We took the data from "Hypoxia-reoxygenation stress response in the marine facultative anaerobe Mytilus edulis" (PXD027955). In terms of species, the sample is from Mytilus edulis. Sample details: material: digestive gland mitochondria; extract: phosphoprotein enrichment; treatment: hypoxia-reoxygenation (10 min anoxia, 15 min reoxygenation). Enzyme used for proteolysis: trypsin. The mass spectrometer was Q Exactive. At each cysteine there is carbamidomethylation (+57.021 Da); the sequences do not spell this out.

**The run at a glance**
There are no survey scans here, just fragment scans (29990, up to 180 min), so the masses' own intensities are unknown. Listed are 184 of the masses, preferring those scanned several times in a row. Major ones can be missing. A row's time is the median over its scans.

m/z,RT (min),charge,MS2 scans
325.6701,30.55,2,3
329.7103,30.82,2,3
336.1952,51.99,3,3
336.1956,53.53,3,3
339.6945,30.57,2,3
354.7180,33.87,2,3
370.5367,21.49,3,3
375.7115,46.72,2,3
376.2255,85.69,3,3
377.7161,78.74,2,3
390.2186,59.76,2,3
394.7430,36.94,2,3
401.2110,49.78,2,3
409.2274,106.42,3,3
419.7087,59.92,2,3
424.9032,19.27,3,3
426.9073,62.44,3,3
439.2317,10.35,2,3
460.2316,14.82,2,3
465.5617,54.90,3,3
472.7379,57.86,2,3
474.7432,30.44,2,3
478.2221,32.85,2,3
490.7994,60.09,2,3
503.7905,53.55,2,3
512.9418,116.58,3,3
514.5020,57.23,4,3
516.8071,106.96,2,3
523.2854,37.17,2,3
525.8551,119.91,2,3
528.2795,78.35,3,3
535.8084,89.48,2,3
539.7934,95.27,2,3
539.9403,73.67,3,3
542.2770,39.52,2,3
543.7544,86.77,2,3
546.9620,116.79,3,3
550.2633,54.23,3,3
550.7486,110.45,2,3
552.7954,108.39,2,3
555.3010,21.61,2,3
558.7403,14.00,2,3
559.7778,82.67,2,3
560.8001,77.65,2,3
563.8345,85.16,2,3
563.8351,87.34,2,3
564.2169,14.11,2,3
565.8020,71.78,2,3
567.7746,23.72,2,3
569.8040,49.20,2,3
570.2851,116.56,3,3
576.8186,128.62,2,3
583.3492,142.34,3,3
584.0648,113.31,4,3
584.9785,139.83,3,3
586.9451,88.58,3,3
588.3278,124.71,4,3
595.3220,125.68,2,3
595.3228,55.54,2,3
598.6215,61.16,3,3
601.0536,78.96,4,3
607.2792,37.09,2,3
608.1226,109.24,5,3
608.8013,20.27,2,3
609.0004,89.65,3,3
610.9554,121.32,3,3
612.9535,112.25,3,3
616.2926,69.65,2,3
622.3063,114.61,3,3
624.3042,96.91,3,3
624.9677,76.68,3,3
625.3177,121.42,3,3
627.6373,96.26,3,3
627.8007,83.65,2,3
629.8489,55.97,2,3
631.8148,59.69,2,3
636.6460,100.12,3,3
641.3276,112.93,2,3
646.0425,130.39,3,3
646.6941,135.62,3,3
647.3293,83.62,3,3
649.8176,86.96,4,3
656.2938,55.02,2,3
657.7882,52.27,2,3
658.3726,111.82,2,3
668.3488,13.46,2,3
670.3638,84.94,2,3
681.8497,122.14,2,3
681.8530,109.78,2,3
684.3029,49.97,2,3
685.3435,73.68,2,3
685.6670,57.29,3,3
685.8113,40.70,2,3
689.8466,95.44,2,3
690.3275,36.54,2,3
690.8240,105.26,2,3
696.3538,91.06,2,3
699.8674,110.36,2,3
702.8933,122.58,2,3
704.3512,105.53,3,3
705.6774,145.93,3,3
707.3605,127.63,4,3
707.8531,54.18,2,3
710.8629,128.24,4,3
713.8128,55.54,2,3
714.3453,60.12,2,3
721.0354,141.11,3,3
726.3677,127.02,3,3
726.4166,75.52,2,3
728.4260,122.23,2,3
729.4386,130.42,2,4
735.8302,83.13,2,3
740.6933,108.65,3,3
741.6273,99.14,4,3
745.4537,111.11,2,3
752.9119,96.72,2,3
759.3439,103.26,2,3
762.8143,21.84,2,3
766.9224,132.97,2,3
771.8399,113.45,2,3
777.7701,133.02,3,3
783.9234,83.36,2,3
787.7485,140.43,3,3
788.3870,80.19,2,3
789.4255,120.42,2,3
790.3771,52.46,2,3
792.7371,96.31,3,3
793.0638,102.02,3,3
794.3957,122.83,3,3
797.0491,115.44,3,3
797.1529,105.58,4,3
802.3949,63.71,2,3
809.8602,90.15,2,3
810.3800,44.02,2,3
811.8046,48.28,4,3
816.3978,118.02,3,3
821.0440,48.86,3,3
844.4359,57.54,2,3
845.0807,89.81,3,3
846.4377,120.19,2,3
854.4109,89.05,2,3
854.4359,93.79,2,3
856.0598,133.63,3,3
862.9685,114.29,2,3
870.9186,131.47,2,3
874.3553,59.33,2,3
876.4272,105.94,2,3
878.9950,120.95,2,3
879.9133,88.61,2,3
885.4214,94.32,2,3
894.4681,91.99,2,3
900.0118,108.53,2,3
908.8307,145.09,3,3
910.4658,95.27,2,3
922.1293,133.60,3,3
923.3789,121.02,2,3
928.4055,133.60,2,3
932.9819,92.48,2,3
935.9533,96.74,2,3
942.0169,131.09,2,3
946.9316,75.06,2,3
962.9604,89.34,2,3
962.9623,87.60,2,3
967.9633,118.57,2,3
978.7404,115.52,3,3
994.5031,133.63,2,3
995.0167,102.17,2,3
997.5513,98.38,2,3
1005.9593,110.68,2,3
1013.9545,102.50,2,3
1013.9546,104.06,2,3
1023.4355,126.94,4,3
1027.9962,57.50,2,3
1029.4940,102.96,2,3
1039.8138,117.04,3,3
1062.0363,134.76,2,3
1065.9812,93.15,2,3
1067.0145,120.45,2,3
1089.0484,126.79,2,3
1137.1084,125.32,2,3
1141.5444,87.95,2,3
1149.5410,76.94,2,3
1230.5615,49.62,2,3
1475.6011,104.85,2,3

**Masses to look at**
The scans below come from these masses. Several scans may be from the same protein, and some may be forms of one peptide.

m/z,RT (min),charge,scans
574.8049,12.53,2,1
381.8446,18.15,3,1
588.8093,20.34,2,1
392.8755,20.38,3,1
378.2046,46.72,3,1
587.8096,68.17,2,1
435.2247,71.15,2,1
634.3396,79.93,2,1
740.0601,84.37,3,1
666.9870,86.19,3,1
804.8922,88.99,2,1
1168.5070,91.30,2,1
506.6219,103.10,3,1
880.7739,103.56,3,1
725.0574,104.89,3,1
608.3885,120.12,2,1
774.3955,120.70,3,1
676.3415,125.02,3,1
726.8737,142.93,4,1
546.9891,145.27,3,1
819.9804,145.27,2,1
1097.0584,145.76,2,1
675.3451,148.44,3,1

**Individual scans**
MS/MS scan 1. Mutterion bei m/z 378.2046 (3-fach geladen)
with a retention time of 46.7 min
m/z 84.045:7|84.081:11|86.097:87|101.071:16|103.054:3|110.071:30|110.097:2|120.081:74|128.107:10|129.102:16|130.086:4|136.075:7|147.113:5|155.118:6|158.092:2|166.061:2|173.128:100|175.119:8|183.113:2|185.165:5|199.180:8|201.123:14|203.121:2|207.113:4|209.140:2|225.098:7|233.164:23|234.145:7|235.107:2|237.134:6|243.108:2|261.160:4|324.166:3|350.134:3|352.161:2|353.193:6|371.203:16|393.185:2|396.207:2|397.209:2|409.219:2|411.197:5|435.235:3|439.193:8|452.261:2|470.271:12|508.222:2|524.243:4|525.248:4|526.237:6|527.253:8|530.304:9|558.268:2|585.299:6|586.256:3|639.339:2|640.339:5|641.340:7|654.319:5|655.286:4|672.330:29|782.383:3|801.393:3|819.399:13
Potential peptides:
1. VTIFFYTNK	55%
From: Uncharacterized protein (MEDL_6729, A0A8S3QAC9), if the peptide is right
Assignments: {"y1": 147.113, "y2": 261.160, "y5": 672.330, "y6": 819.399, "b2": 201.123, "y1-H2O": 129.102, "y1-NH3": 130.086, "y5-H2O": 654.319, "y6-H2O": 801.393, "b2-H2O": 183.113, "a2": 173.128, "immonium K-NH3": 84.081, "immonium L/I": 86.097, "immonium F": 120.081, "immonium Y": 136.075}

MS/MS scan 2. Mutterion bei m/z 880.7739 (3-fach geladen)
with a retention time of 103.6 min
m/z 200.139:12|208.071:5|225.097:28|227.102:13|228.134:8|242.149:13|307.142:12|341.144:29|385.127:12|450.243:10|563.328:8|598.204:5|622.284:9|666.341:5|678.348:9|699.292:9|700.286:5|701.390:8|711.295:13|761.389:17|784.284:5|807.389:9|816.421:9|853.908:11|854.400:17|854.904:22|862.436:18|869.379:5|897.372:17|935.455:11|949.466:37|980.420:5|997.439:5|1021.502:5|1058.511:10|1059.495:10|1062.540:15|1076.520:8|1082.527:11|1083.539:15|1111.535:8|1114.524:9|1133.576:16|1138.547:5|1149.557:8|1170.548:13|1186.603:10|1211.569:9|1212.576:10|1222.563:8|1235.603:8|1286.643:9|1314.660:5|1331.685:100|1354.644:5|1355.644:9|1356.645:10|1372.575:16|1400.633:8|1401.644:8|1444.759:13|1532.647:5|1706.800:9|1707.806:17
Potential peptides:
1. AVLQWTDDEHLPTALSTGNQISSR with an M+1 precursor	90%
From: Gephyrin (MEDL_69164, A0A8S3VL79)
Assignments: {"y7": 761.389, "y8": 862.436, "y9": 949.466, "y10": 1062.540, "y11": 1133.576, "y13": 1331.685, "y13²⁺": 666.341, "y14": 1444.759, "y19²⁺": 1021.502, "y20²⁺": 1114.524, "y13-NH3": 1314.660}

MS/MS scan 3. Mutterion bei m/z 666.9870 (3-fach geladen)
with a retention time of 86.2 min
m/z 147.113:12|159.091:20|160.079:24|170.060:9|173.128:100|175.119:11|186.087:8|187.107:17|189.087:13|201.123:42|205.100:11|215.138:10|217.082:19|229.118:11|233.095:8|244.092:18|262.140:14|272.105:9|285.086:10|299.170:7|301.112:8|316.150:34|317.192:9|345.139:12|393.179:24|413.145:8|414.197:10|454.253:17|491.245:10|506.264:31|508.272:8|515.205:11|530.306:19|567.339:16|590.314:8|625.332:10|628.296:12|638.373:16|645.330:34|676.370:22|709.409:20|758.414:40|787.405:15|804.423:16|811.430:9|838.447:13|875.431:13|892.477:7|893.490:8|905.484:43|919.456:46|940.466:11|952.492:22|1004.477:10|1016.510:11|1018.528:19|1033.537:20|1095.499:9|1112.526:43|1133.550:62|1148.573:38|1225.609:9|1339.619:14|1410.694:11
Potential peptides:
1. MTGADIANICNEAALHAAR	99%
From: SPG7 (MEDL_35128, A0A8S3SYF0)
Assignments: {"y1": 175.119, "y3": 317.192, "y4": 454.253, "y5": 567.339, "y6": 638.373, "y7": 709.409, "y8": 838.447, "y9": 952.492, "y10": 1112.526, "y11": 1225.609, "y13": 1410.694, "b2": 233.095, "y10-NH3": 1095.499, "y17-NH3²⁺": 875.431, "b3-H2O": 272.105, "a2": 205.100}

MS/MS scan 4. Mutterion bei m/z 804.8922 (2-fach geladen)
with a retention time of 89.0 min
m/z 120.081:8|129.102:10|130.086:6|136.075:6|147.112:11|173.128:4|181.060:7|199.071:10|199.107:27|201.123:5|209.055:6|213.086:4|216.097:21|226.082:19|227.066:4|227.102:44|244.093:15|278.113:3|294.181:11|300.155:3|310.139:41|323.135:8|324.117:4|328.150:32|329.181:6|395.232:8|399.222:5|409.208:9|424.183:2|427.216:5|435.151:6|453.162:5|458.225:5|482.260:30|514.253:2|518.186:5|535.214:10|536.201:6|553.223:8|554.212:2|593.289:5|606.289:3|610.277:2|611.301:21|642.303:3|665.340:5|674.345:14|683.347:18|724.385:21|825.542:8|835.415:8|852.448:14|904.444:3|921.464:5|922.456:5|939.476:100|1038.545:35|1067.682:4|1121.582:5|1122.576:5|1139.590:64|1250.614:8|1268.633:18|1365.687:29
Potential peptides:
1. ENPETVSQLESTFK	99%
From: Peroxisomal membrane protein PEX16 (MEDL_2328, A0A8S3PVE6)
Assignments: {"y1": 147.112, "y2": 294.181, "y3": 395.232, "y4": 482.260, "y5": 611.301, "y6": 724.385, "y7": 852.448, "y8": 939.476, "y9": 1038.545, "y10": 1139.590, "y11": 1268.633, "y12": 1365.687, "y12²⁺": 683.347, "b2": 244.093, "y1-H2O": 129.102, "y1-NH3": 130.086, "y5-H2O": 593.289, "y7-NH3": 835.415, "y8-H2O": 921.464, "y8-NH3": 922.456, "y10-H2O": 1121.582, "y11-H2O": 1250.614, "y12-H2O²⁺": 674.345, "b2-H2O": 226.082, "b2-NH3": 227.066, "b3-H2O": 323.135, "b3-NH3": 324.117, "b4-NH3": 453.162, "b5-H2O": 553.223, "b5-NH3": 554.212, "a2": 216.097, "TV-CO internal": 173.128, "PE-CO internal": 199.107, "TV internal": 201.123, "PE internal": 227.102, "PET-H2O internal": 310.139, "PET internal": 328.150, "SQL internal": 329.181, "PETV internal": 427.216, "SQLE internal": 458.225, "PETVS internal": 514.253, "immonium F": 120.081, "y10-H2O iso1": 1122.576}

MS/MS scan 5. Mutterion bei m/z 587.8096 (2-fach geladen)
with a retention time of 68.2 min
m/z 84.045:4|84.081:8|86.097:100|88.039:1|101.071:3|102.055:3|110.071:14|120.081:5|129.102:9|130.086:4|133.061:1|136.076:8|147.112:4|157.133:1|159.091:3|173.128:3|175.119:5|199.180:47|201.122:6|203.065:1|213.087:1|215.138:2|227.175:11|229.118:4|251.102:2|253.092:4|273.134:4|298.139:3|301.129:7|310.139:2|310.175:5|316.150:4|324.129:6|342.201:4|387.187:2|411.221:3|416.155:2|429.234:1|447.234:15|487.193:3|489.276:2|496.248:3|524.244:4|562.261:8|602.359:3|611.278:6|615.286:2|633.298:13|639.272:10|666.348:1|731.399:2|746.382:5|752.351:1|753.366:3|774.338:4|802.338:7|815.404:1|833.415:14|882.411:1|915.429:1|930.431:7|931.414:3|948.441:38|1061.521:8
Potential peptides:
1. LLDSLADHYK	99%
From: Peroxisomal biogenesis factor 3 (MEDL_11337, A0A8S3QI41)
Assignments: {"y1": 147.112, "y2": 310.175, "y3": 447.234, "y4": 562.261, "y5": 633.298, "y6": 746.382, "y7": 833.415, "y8": 948.441, "y9": 1061.521, "b2": 227.175, "b3": 342.201, "b4": 429.234, "y1-H2O": 129.102, "y1-NH3": 130.086, "y5-H2O": 615.286, "y7-H2O": 815.404, "y8-H2O": 930.431, "y8-NH3": 931.414, "b4-H2O": 411.221, "a2": 199.180, "SL-CO internal": 173.128, "SL internal": 201.122, "DS internal": 203.065, "LD internal": 229.118, "DH internal": 253.092, "HY-CO internal": 273.134, "LDS-H2O internal": 298.139, "HY internal": 301.129, "LDS internal": 316.150, "ADH internal": 324.129, "DSLA internal": 387.187, "DHY internal": 416.155, "ADHY internal": 487.193, "immonium K-NH3": 84.081, "immonium L/I": 86.097, "immonium D": 88.039, "immonium H": 110.071, "immonium Y": 136.076}

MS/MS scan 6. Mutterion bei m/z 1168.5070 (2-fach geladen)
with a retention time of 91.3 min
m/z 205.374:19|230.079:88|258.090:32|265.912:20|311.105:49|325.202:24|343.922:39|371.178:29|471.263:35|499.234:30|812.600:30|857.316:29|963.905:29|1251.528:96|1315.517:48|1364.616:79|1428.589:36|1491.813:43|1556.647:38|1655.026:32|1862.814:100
Potential peptides:
1. YM[Oxidation]VPCIQISQQDDDAM[Oxidation]YAR	90%
From: Peroxisomal biogenesis factor 3 (MEDL_11337, A0A8S3QI41)
Assignments: {"y11": 1315.517, "y12": 1428.589, "y13": 1556.647, "y16²⁺": 963.905, "b2": 311.105, "b11": 1364.616, "y16-CH4SO": 1862.814}

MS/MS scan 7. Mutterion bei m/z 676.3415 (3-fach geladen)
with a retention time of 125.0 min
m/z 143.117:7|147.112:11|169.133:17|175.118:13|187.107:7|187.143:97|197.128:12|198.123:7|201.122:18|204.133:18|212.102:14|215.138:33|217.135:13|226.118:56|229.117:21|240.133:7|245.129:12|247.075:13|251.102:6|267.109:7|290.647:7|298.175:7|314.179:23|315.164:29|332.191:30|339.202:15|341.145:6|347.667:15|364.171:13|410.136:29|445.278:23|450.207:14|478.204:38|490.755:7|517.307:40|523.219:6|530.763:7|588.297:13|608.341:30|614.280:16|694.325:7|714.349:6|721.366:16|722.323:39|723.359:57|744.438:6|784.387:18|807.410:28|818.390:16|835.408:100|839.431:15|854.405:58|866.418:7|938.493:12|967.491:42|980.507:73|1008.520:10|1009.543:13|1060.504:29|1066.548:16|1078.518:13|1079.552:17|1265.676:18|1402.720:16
Potential peptides:
1. NPEHPFLPQLMDYIQGK	99%
From: Small ribosomal subunit protein mS39 (MEDL_55204, A0A8S3UPG8)
Assignments: {"y1": 147.112, "y2": 204.133, "y3": 332.191, "y4": 445.278, "y5": 608.341, "y6": 723.359, "y7": 854.405, "y8": 967.491, "b2": 212.102, "b3": 341.145, "b4": 478.204, "b6": 722.323, "b7": 835.408, "b9²⁺": 530.763, "y2-NH3": 187.107, "y3-H2O": 314.179, "y3-NH3": 315.164, "y9-NH3": 1078.518, "a4": 450.207, "a6": 694.325, "a7": 807.410, "PQ-CO internal": 198.123, "PQ internal": 226.118, "PF internal": 245.129, "MD internal": 247.075, "EH internal": 267.109, "LPQ internal": 339.202, "MDY internal": 410.136, "LMDY internal": 523.219, "PEHPFL internal": 721.366}

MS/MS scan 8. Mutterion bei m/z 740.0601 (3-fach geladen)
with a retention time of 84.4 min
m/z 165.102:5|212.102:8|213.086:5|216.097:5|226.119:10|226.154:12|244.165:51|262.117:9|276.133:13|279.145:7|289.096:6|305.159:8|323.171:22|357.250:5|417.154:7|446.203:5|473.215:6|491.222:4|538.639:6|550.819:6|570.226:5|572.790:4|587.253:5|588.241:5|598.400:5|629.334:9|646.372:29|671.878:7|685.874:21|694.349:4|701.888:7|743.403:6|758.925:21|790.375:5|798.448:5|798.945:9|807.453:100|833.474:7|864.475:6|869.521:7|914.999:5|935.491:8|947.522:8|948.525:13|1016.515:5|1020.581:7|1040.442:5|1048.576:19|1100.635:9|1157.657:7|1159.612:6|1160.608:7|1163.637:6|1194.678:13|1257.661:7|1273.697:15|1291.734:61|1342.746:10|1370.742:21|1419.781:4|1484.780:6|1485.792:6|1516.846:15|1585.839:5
Potential peptides:
1. GGFQTNPPQPPLDRDQLLPK	99%
From: Peroxisomal membrane protein PEX16 (MEDL_2328, A0A8S3PVE6)
Assignments: {"y2": 244.165, "y3": 357.250, "y7": 869.521, "y10": 1194.678, "y11": 1291.734, "y11²⁺": 646.372, "y12": 1419.781, "y13": 1516.846, "y13²⁺": 758.925, "y14²⁺": 807.453, "y15²⁺": 864.475, "y16²⁺": 914.999, "b3": 262.117, "b5": 491.222, "y2-H2O": 226.154, "y12-NH3²⁺": 701.888, "y14-H2O²⁺": 798.448, "y14-NH3²⁺": 798.945, "b5-H2O": 473.215, "b6-H2O": 587.253, "b6-NH3": 588.241, "NP internal": 212.102, "TN internal": 216.097, "PQ internal": 226.119, "FQ internal": 276.133, "PPQ internal": 323.171, "PPLDRD internal": 694.349}

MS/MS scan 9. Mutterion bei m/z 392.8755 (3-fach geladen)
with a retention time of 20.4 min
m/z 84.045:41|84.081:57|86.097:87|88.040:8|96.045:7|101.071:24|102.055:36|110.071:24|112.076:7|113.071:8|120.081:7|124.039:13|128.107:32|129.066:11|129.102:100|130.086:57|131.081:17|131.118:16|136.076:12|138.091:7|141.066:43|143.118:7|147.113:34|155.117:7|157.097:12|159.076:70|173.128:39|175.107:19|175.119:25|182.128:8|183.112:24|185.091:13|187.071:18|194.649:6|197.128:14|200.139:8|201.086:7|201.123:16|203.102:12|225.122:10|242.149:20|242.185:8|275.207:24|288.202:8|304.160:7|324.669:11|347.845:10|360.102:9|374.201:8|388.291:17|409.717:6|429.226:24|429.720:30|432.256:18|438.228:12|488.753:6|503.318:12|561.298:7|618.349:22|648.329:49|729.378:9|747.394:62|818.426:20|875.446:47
Potential peptides:
1. VTTGAEDDLKK	99%
From: SPG7 (MEDL_35128, A0A8S3SYF0)
Assignments: {"y1": 147.113, "y2": 275.207, "y3": 388.291, "y3²⁺": 194.649, "y4": 503.318, "y5": 618.349, "y6": 747.394, "y6²⁺": 374.201, "y7": 818.426, "y7²⁺": 409.717, "y8": 875.446, "y8²⁺": 438.228, "y9²⁺": 488.753, "b2": 201.123, "y1-H2O": 129.102, "y1-NH3": 130.086, "y6-H2O": 729.378, "y8-H2O²⁺": 429.226, "b2-H2O": 183.112, "a2": 173.128, "EDD internal": 360.102, "immonium E-H2O": 84.045, "immonium K-NH3": 84.081, "immonium L/I": 86.097, "immonium D": 88.040, "immonium E": 102.055}

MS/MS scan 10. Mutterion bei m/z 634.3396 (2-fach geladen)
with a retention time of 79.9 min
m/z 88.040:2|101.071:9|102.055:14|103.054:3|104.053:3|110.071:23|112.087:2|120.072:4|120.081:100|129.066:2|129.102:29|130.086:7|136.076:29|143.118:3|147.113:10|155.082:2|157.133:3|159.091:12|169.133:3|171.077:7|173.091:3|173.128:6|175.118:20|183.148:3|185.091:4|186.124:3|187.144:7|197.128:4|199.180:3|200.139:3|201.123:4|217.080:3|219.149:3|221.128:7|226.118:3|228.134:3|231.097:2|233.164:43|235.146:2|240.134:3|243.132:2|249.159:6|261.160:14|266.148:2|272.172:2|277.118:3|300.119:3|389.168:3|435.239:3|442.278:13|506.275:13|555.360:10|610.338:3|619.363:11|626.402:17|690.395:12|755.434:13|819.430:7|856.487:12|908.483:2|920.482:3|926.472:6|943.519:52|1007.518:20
Potential peptides:
1. FLSTEAIAIM[Oxidation]R	99%
From: protein kinase C (MEDL_14788, A0A8S3QU17)
Assignments: {"y1": 175.118, "y3": 435.239, "y4": 506.275, "y5": 619.363, "y6": 690.395, "y7": 819.430, "y8": 920.482, "y9": 1007.518, "b2": 261.160, "y4-CH4SO": 442.278, "y5-CH4SO": 555.360, "y6-CH4SO": 626.402, "y8-CH4SO": 856.487, "y9-CH4SO": 943.519, "a2": 233.164, "STEA internal": 389.168, "immonium E": 102.055, "immonium M": 104.053, "immonium R-NH3": 112.087, "immonium F": 120.081}

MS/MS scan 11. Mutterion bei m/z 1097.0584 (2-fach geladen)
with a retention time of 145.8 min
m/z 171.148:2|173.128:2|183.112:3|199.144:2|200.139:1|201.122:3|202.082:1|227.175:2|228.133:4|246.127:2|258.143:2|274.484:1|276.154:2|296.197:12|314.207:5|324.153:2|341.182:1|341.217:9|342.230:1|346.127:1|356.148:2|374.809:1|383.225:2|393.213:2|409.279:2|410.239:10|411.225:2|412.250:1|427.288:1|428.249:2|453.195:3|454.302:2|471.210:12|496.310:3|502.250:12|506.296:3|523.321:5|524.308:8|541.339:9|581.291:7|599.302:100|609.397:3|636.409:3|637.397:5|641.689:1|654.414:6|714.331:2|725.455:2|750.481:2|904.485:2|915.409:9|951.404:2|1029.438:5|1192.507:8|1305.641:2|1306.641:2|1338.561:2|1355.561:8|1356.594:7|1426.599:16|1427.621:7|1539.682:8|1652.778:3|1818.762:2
Potential peptides:
1. ISLLNLLAYYNSNDPPEEK	99%
From: Small ribosomal subunit protein mS39 (MEDL_55204, A0A8S3UPG8)
Assignments: {"y2": 276.154, "y4": 502.250, "y5": 599.302, "y6": 714.331, "y8": 915.409, "y9": 1029.438, "y10": 1192.507, "y11": 1355.561, "y12": 1426.599, "y13": 1539.682, "y14": 1652.778, "b2": 201.122, "b3": 314.207, "b4": 427.288, "b5": 541.339, "b6": 654.414, "y2-H2O": 258.143, "y5-H2O": 581.291, "y11-NH3": 1338.561, "b2-H2O": 183.112, "b3-H2O": 296.197, "b4-H2O": 409.279, "b5-H2O": 523.321, "b5-NH3": 524.308, "b6-H2O": 636.409, "b6-NH3": 637.397, "b7-NH3": 750.481, "a2": 173.128, "LN-CO internal": 200.139, "NS internal": 202.082, "LL internal": 227.175, "LN internal": 228.133, "PPE internal": 324.153, "LLN internal": 341.217, "SLLN internal": 428.249, "PPEE internal": 453.195, "LLNL internal": 454.302}

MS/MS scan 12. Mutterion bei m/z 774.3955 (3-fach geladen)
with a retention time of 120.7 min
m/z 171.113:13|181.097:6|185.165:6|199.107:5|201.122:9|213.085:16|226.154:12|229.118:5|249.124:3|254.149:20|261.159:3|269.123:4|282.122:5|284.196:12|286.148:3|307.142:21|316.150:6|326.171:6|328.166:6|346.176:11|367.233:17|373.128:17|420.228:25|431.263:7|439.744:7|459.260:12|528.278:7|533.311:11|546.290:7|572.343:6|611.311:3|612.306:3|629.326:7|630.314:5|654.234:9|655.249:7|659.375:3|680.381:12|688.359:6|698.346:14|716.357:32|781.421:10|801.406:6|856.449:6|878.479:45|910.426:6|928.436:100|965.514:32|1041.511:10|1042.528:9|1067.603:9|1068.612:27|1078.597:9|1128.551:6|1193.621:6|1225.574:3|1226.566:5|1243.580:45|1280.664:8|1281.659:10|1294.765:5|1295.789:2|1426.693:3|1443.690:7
Potential peptides:
1. ERIETSPDISDLSPTFILCK	99%
From: Peroxisomal biogenesis factor 3 (MEDL_11337, A0A8S3QI41)
Assignments: {"y2": 307.142, "y3": 420.228, "y4": 533.311, "y5": 680.381, "y6": 781.421, "y7": 878.479, "y7²⁺": 439.744, "y8": 965.514, "y9": 1078.597, "y10": 1193.621, "y11": 1280.664, "b2": 286.148, "b4": 528.278, "b5": 629.326, "b6": 716.357, "b8": 928.436, "b9": 1041.511, "b10": 1128.551, "b11": 1243.580, "b13": 1443.690, "b2-NH3": 269.123, "b5-H2O": 611.311, "b6-H2O": 698.346, "b8-H2O": 910.426, "b11-H2O": 1225.574, "a6": 688.359, "PT-CO internal": 171.113, "PT-H2O internal": 181.097, "PT internal": 199.107, "IS internal": 201.122, "PD internal": 213.085, "DI internal": 229.118, "TF internal": 249.124, "FI internal": 261.159, "DIS internal": 316.150, "PDI internal": 326.171, "PTF-H2O internal": 328.166, "PTF internal": 346.176, "PTFI internal": 459.260, "PTFIL internal": 572.343, "y11 iso1": 1281.659}

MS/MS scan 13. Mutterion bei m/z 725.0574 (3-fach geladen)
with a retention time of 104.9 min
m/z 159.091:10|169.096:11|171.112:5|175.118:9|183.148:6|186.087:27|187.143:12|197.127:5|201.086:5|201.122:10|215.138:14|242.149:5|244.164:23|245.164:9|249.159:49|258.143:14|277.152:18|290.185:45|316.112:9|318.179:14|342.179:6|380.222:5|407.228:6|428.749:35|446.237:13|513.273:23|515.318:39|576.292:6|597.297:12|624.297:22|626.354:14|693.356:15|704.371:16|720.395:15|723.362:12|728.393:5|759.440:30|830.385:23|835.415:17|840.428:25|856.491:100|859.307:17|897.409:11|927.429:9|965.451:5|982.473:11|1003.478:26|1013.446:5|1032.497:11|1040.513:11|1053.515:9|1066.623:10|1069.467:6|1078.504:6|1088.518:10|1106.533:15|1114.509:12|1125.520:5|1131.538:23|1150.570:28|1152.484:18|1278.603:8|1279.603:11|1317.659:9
Potential peptides:
1. YLAEDVTAKDPLPPFPASIK with an M+1 precursor	90%
From: Gephyrin (MEDL_69164, A0A8S3VL79)
Assignments: {"y5": 515.318, "y7": 759.440, "y7²⁺": 380.222, "y8": 856.491, "y8²⁺": 428.749, "y10": 1066.623, "b2": 277.152, "b10": 1106.533, "y4-NH3²⁺": 201.122, "b10-H2O": 1088.518, "a2": 249.159, "AED internal": 316.112, "PPF internal": 342.179, "PPFPAS internal": 597.297}

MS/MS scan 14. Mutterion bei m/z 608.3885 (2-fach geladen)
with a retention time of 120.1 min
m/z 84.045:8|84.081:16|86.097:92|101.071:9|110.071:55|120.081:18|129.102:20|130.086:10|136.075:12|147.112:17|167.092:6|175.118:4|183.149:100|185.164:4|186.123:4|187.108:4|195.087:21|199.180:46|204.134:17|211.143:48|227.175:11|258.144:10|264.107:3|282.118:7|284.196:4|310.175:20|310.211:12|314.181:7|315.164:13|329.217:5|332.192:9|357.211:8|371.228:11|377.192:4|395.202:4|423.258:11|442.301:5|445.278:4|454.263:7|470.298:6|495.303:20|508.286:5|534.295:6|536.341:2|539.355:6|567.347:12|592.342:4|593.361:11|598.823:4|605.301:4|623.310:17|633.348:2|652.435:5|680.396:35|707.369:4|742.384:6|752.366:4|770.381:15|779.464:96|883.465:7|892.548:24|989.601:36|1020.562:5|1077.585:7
Potential peptides:
1. LIPIVSGLLYK	99%
From: Peroxisomal biogenesis factor 3 (MEDL_11337, A0A8S3QI41)
Assignments: {"y1": 147.112, "y2": 310.175, "y3": 423.258, "y4": 536.341, "y5": 593.361, "y6": 680.396, "y7": 779.464, "y8": 892.548, "y9": 989.601, "y9²⁺": 495.303, "b2": 227.175, "y1-H2O": 129.102, "y1-NH3": 130.086, "y6-NH3²⁺": 332.192, "a2": 199.180, "IP-CO internal": 183.149, "VS internal": 187.108, "IP internal": 211.143, "SGL internal": 258.144, "GLL internal": 284.196, "PIV internal": 310.211, "IVSG internal": 357.211, "SGLL internal": 371.228, "PIVSG internal": 454.263, "PIVSGL internal": 567.347, "immonium K-NH3": 84.081, "immonium L/I": 86.097, "immonium Y": 136.075}
Probably co-isolated: HGSLLDFLQGK [z=2] - b2 195.087, y2 204.134, b3 282.118, b4 395.202, y4 445.278, b5 508.286, y5 592.342, b6 623.310, y6 707.369, b7 770.381, b8 883.465, y9 1020.562, y10 1077.585

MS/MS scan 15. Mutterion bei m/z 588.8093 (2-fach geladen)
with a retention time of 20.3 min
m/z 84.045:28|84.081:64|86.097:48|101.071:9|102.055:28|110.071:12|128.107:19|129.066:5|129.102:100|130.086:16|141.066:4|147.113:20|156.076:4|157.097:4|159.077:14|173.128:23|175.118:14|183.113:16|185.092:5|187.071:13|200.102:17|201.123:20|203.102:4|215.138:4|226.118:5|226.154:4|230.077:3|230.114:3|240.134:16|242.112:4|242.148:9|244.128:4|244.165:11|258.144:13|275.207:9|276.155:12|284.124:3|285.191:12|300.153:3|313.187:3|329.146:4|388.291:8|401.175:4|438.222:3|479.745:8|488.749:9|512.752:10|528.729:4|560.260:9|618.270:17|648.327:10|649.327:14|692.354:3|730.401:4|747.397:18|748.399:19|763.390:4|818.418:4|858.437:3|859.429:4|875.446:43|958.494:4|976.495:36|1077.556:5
The same neutral mass as scan 9, at another charge and at about the same time. Shared peaks include that scan's y1, y2, y3, y6, y7, y8, y8²⁺ and y9²⁺.
Potential peptides:
1. VTTGAEDDLKK	99%
From: SPG7 (MEDL_35128, A0A8S3SYF0)
Assignments: {"y1": 147.113, "y2": 275.207, "y3": 388.291, "y6": 747.397, "y7": 818.418, "y8": 875.446, "y8²⁺": 438.222, "y9": 976.495, "y9²⁺": 488.749, "y10": 1077.556, "b2": 201.123, "y1-H2O": 129.102, "y1-NH3": 130.086, "y9-H2O": 958.494, "y9-H2O²⁺": 479.745, "b2-H2O": 183.113, "a2": 173.128, "TGA internal": 230.114, "immonium E-H2O": 84.045, "immonium K-NH3": 84.081, "immonium L/I": 86.097, "immonium E": 102.055}

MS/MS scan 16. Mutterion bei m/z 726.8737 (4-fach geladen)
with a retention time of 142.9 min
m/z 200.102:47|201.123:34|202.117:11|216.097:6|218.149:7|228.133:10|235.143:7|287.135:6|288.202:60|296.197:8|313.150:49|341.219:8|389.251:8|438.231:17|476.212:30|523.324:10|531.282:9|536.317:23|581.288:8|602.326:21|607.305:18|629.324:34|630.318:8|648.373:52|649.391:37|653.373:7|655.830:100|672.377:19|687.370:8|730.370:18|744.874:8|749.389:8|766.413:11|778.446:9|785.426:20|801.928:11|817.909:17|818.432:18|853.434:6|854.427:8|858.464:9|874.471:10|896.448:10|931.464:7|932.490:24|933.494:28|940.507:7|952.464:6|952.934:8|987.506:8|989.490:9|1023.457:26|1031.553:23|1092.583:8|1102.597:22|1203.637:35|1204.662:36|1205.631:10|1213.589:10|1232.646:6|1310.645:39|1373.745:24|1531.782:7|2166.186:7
Compared with scan 11, the neutral mass is about 711.36 Da heavier. Shared peaks include scan 11's b2. Shifted by that mass: scan 11's y2 to 987.506 (y8 here), y4 to 1213.589 (y10 here), y5 to 1310.645 (y11 here).
Potential peptides:
1. ISLLNLLAYYNSNDPPEEKTPEDLR	90%
From: Small ribosomal subunit protein mS39 (MEDL_55204, A0A8S3UPG8)
Assignments: {"y2": 288.202, "y3²⁺": 202.117, "y5": 629.324, "y6": 730.370, "y7": 858.464, "y8": 987.506, "y10": 1213.589, "y10²⁺": 607.305, "y11": 1310.645, "y11²⁺": 655.830, "b2": 201.123, "b3-H2O": 296.197, "b5-H2O": 523.324, "LLN internal": 341.219, "PPEEK internal": 581.288}

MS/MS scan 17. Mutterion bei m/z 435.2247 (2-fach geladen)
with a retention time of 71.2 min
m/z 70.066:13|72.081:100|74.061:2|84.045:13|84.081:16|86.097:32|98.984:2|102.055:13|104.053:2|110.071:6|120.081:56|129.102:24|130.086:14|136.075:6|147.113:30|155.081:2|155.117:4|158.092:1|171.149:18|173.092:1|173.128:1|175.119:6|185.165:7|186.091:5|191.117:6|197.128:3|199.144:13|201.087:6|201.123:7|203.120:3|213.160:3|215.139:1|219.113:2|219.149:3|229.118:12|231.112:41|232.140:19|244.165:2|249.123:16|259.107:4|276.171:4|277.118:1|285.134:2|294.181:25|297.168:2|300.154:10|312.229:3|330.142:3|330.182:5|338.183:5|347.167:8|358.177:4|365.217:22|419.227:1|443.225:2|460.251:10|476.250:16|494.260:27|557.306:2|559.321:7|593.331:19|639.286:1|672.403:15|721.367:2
Potential peptides:
1. EFVEAFK	99%
From: RDH13 (MEDL_62966, A0A8S3VAZ7)
Assignments: {"y1": 147.113, "y2": 294.181, "y3": 365.217, "y4": 494.260, "y5": 593.331, "y5²⁺": 297.168, "b2": 277.118, "y1-H2O": 129.102, "y1-NH3": 130.086, "y2-H2O": 276.171, "y4-H2O": 476.250, "b2-H2O": 259.107, "b3-H2O": 358.177, "a1": 102.055, "a2": 249.123, "EA-CO internal": 173.092, "AF-CO internal": 191.117, "EA internal": 201.087, "VE-CO internal": 201.123, "AF internal": 219.113, "VE internal": 229.118, "VEA internal": 300.154, "immonium V": 72.081, "immonium E-H2O": 84.045, "immonium K-NH3": 84.081, "immonium F": 120.081}

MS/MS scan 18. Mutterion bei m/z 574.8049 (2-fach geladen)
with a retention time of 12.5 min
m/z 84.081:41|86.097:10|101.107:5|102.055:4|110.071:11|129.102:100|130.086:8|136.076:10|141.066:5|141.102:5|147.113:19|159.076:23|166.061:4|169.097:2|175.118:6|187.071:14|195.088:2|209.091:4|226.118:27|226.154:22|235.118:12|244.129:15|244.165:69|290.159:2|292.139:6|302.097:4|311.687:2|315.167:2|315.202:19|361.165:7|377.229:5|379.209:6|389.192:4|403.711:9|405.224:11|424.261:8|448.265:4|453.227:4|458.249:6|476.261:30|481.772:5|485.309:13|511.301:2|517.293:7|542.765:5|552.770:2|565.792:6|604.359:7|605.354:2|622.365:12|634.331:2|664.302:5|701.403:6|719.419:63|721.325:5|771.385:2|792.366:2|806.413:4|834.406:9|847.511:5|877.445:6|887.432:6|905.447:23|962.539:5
Potential peptides:
1. DADKPHGIAPK	99%
From: AIF1 (MEDL_35695, A0A8S3SW58)
Assignments: {"y1": 147.113, "y2": 244.165, "y3": 315.202, "y5": 485.309, "y6": 622.365, "y6²⁺": 311.687, "y7": 719.419, "y8": 847.511, "y8²⁺": 424.261, "y9": 962.539, "y9²⁺": 481.772, "y10²⁺": 517.293, "b2": 187.071, "b3": 302.097, "b6": 664.302, "b7": 721.325, "b7²⁺": 361.165, "b8": 834.406, "b9": 905.447, "b9²⁺": 453.227, "y1-H2O": 129.102, "y1-NH3": 130.086, "y2-H2O": 226.154, "b9-H2O": 887.432, "a2": 159.076, "a8": 806.413, "a9": 877.445, "AP-CO internal": 141.102, "AP internal": 169.097, "HG internal": 195.088, "PH internal": 235.118, "DK internal": 244.129, "PHG internal": 292.139, "ADK internal": 315.167, "HGIA internal": 379.209, "PHGI internal": 405.224, "PHGIA internal": 476.261, "immonium K-NH3": 84.081, "immonium L/I": 86.097, "immonium K": 101.107, "immonium H": 110.071}

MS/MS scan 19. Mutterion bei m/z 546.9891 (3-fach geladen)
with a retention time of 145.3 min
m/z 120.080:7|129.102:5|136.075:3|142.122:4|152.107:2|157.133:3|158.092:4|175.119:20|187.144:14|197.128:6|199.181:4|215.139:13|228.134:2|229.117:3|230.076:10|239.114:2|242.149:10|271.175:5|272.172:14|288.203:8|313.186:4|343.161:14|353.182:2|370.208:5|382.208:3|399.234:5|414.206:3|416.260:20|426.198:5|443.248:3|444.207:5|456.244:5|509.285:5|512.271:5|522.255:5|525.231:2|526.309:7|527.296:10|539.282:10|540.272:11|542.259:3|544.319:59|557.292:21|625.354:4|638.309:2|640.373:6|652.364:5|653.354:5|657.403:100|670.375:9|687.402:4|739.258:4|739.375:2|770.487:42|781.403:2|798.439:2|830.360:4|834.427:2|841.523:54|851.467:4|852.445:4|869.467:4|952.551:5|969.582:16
Potential peptides:
1. LTIDNLQAILQQIR	99%
From: Peroxisomal biogenesis factor 3 (MEDL_11337, A0A8S3QI41)
Assignments: {"y1": 175.119, "y2": 288.203, "y3": 416.260, "y4": 544.319, "y5": 657.403, "y6": 770.487, "y7": 841.523, "y8": 969.582, "b2": 215.139, "b4": 443.248, "b5": 557.292, "b6": 670.375, "b7": 798.439, "b8": 869.467, "y1-NH3": 158.092, "y2-NH3": 271.175, "y3-NH3": 399.234, "y4-H2O": 526.309, "y4-NH3": 527.296, "y5-NH3": 640.373, "y8-NH3": 952.551, "b2-H2O": 197.128, "b5-H2O": 539.282, "b6-H2O": 652.364, "b6-NH3": 653.354, "b7-NH3": 781.403, "b8-H2O": 851.467, "b8-NH3": 852.445, "a2": 187.144, "NL internal": 228.134, "ID internal": 229.117, "DN internal": 230.076, "LQ internal": 242.149, "LQA internal": 313.186, "IDN internal": 343.161, "LQQ internal": 370.208, "TIDN internal": 444.207, "IDNL internal": 456.244}

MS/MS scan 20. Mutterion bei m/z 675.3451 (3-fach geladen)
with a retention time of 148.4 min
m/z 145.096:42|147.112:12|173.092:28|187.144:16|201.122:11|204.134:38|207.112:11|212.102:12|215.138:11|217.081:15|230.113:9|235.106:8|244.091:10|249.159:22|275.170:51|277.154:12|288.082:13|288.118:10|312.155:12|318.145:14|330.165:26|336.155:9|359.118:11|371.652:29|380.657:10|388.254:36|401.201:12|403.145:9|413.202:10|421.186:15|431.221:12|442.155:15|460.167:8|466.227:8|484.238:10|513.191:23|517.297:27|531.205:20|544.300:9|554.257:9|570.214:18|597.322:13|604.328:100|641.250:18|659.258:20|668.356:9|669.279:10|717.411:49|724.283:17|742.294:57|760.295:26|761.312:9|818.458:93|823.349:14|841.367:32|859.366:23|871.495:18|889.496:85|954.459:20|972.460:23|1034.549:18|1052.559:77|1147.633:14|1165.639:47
Potential peptides:
1. TADDGAQTVLYATLSELAGK	99%
From: RDH13 (MEDL_62966, A0A8S3VAZ7)
Assignments: {"y1": 147.112, "y2": 204.134, "y3": 275.170, "y4": 388.254, "y5": 517.297, "y6": 604.328, "y7": 717.411, "y8": 818.458, "y9": 889.496, "y10": 1052.559, "y11": 1165.639, "b2": 173.092, "b3": 288.118, "b4": 403.145, "b5": 460.167, "b6": 531.205, "b7": 659.258, "b10": 972.460, "y10-H2O": 1034.549, "y11-H2O": 1147.633, "b5-H2O": 442.155, "b6-H2O": 513.191, "b7-H2O": 641.250, "b8-H2O": 742.294, "b9-H2O": 841.367, "a2": 145.096, "TL-CO internal": 187.144, "TV internal": 201.122, "YA-CO internal": 207.112, "QT-H2O internal": 212.102, "TL internal": 215.138, "SE internal": 217.081, "QT internal": 230.113, "YA internal": 235.106, "DGA internal": 244.091, "LY-CO internal": 249.159, "LY internal": 277.154, "DDG internal": 288.082, "LSE-H2O internal": 312.155, "YAT-H2O internal": 318.145, "LSE internal": 330.165, "YAT internal": 336.155, "ADDG internal": 359.118, "SELA internal": 401.201}

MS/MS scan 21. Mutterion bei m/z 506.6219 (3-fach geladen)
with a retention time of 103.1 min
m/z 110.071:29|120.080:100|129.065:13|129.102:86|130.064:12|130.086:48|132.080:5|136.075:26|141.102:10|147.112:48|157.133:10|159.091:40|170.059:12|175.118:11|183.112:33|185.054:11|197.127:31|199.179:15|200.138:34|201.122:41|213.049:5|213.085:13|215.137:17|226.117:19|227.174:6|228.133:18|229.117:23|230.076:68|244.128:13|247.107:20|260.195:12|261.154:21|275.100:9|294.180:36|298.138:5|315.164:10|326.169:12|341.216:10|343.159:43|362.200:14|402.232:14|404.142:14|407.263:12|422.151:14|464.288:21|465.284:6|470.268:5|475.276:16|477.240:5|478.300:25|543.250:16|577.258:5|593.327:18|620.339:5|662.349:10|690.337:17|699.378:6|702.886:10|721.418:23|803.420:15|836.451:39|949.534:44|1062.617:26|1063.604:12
Potential peptides:
1. LDNLLLDKEGFLK	99%
From: protein kinase C (MEDL_14788, A0A8S3QU17)
Assignments: {"y1": 147.112, "y2": 260.195, "y3": 407.263, "y4": 464.288, "y5": 593.327, "y6": 721.418, "y7": 836.451, "y8": 949.534, "y8²⁺": 475.276, "y9": 1062.617, "y12²⁺": 702.886, "b2": 229.117, "b3": 343.159, "y1-H2O": 129.102, "y1-NH3": 130.086, "a2": 201.122, "a3": 315.164, "NLL internal": 341.216, "immonium F": 120.080}

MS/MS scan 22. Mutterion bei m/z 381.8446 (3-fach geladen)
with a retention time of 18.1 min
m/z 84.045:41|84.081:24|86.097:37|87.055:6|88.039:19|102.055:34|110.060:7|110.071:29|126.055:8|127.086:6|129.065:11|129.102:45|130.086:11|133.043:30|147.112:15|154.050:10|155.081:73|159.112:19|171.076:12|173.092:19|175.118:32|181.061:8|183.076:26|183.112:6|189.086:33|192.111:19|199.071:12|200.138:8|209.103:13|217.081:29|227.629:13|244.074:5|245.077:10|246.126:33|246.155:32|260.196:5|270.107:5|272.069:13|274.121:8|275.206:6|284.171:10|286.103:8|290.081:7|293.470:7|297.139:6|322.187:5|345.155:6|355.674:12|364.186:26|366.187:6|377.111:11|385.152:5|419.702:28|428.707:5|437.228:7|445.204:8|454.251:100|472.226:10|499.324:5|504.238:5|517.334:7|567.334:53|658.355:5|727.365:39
Potential peptides:
1. EASECLAHAR	99%
From: Peroxisomal biogenesis factor 3 (MEDL_11337, A0A8S3QI41)
Assignments: {"y1": 175.118, "y2": 246.155, "y3²⁺": 192.111, "y4": 454.251, "y4²⁺": 227.629, "y5": 567.334, "y5²⁺": 284.171, "y6": 727.365, "y6²⁺": 364.186, "y7²⁺": 428.707, "y8²⁺": 472.226, "y3-NH3": 366.187, "y4-NH3": 437.228, "y6-NH3²⁺": 355.674, "y7-H2O²⁺": 419.702, "b2-H2O": 183.076, "b3-H2O": 270.107, "a1": 102.055, "a2": 173.092, "SE-CO internal": 189.086, "SE-H2O internal": 199.071, "AH internal": 209.103, "SE internal": 217.081, "CL-CO internal": 246.126, "EC-H2O internal": 272.069, "CL internal": 274.121, "EC internal": 290.081, "LAH internal": 322.187, "CLA internal": 345.155, "SEC internal": 377.111, "immonium E-H2O": 84.045, "immonium L/I": 86.097, "immonium H": 110.071, "immonium C(cam)": 133.043}

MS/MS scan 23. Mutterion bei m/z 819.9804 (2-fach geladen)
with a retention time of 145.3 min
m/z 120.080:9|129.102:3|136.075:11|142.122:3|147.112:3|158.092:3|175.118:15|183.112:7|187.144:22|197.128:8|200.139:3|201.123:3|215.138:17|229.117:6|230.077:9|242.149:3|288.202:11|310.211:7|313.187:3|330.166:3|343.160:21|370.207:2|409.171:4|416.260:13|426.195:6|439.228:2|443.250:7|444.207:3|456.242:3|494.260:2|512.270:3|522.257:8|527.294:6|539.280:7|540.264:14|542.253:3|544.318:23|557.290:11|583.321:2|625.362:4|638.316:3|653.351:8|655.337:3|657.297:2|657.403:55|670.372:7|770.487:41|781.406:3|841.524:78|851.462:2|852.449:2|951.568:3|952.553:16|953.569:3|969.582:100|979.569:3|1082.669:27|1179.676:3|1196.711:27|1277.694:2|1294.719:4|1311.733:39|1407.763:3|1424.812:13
Same neutral mass as scan 19, at another charge and at about the same time. The peaks in common include that scan's y1, y2, y3, y4, y5, y6, y7 and y8.
Potential peptides:
1. LTIDNLQAILQQIR	99%
From: Peroxisomal biogenesis factor 3 (MEDL_11337, A0A8S3QI41)
Assignments: {"y1": 175.118, "y2": 288.202, "y3": 416.260, "y4": 544.318, "y5": 657.403, "y6": 770.487, "y7": 841.524, "y8": 969.582, "y9": 1082.669, "y10": 1196.711, "y11": 1311.733, "y12": 1424.812, "b2": 215.138, "b4": 443.250, "b5": 557.290, "b6": 670.372, "y1-NH3": 158.092, "y4-NH3": 527.294, "y8-NH3": 952.553, "y10-NH3": 1179.676, "y11-NH3": 1294.719, "b2-H2O": 197.128, "b3-H2O": 310.211, "b5-H2O": 539.280, "b5-NH3": 540.264, "b6-NH3": 653.351, "b7-NH3": 781.406, "b8-H2O": 851.462, "b8-NH3": 852.449, "a2": 187.144, "ID-CO internal": 201.123, "ID internal": 229.117, "DN internal": 230.077, "LQ internal": 242.149, "LQA internal": 313.187, "TID internal": 330.166, "IDN internal": 343.160, "LQQ internal": 370.207, "TIDN internal": 444.207, "IDNL internal": 456.242}

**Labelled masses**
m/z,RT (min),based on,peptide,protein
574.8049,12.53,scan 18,DADKPHGIAPK,AIF1 (A0A8S3SW58)
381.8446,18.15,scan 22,EASECLAHAR,Peroxisomal biogenesis factor 3 (A0A8S3QI41)
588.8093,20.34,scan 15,VTTGAEDDLKK,SPG7 (A0A8S3SYF0)
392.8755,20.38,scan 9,VTTGAEDDLKK,SPG7 (A0A8S3SYF0)
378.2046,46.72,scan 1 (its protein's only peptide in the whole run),VTIFFYTNK (uncertain),"Uncharacterized protein (A0A8S3QAC9), if the peptide is right (rests on one peptide)"
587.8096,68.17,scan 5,LLDSLADHYK,Peroxisomal biogenesis factor 3 (A0A8S3QI41)
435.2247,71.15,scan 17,EFVEAFK,RDH13 (A0A8S3VAZ7)
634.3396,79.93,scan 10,FLSTEAIAIM[Oxidation]R,protein kinase C (A0A8S3QU17)
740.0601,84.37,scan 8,GGFQTNPPQPPLDRDQLLPK,Peroxisomal membrane protein PEX16 (A0A8S3PVE6)
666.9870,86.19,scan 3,MTGADIANICNEAALHAAR,SPG7 (A0A8S3SYF0)
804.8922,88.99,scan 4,ENPETVSQLESTFK,Peroxisomal membrane protein PEX16 (A0A8S3PVE6)
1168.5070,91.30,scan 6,YM[Oxidation]VPCIQISQQDDDAM[Oxidation]YAR,Peroxisomal biogenesis factor 3 (A0A8S3QI41)
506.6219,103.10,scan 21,LDNLLLDKEGFLK,protein kinase C (A0A8S3QU17)
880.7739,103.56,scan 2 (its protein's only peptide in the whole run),AVLQWTDDEHLPTALSTGNQISSR with an M+1 precursor,Gephyrin (A0A8S3VL79) (rests on one peptide)
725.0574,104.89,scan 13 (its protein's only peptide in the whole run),YLAEDVTAKDPLPPFPASIK with an M+1 precursor,Gephyrin (A0A8S3VL79) (rests on one peptide)
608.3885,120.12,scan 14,LIPIVSGLLYK,Peroxisomal biogenesis factor 3 (A0A8S3QI41)
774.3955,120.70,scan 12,ERIETSPDISDLSPTFILCK,Peroxisomal biogenesis factor 3 (A0A8S3QI41)
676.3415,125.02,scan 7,NPEHPFLPQLMDYIQGK,Small ribosomal subunit protein mS39 (A0A8S3UPG8)
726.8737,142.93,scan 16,ISLLNLLAYYNSNDPPEEKTPEDLR,Small ribosomal subunit protein mS39 (A0A8S3UPG8)
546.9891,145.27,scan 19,LTIDNLQAILQQIR,Peroxisomal biogenesis factor 3 (A0A8S3QI41)
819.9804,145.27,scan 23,LTIDNLQAILQQIR,Peroxisomal biogenesis factor 3 (A0A8S3QI41)
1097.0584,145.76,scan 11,ISLLNLLAYYNSNDPPEEK,Small ribosomal subunit protein mS39 (A0A8S3UPG8)
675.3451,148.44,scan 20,TADDGAQTVLYATLSELAGK,RDH13 (A0A8S3VAZ7)

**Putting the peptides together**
- Scans 2 and 13: 2 peptides of Gephyrin (MEDL_69164, A0A8S3VL79). These scans cover residues 116-135 and 438-461 of its 498 residues.
- Scans 3, 9 and 15: 2 peptides of SPG7 (MEDL_35128, A0A8S3SYF0). These scans cover residues 486-504 and 613-623 of its 749 residues.
- Scans 4 and 8: 2 peptides of Peroxisomal membrane protein PEX16 (MEDL_2328, A0A8S3PVE6). These scans cover residues 22-35 and 138-157 of its 354 residues.
- Scans 5, 6, 12, 14, 19, 22 and 23: 6 peptides of Peroxisomal biogenesis factor 3 (MEDL_11337, A0A8S3QI41). These scans cover residues 46-55, 203-255, 284-293 and 314-324 of its 364 residues.
- Scans 7, 11 and 16: 3 peptides of Small ribosomal subunit protein mS39 (MEDL_55204, A0A8S3UPG8). These scans cover residues 148-172 and 334-350 of its 619 residues.
- Scans 10 and 21: 2 peptides of protein kinase C (MEDL_14788, A0A8S3QU17). These scans cover residues 693-705 and 787-797 of its 892 residues.
- Scans 17 and 20: 2 peptides of RDH13 (MEDL_62966, A0A8S3VAZ7). These scans cover residues 120-126 and 276-295 of its 339 residues.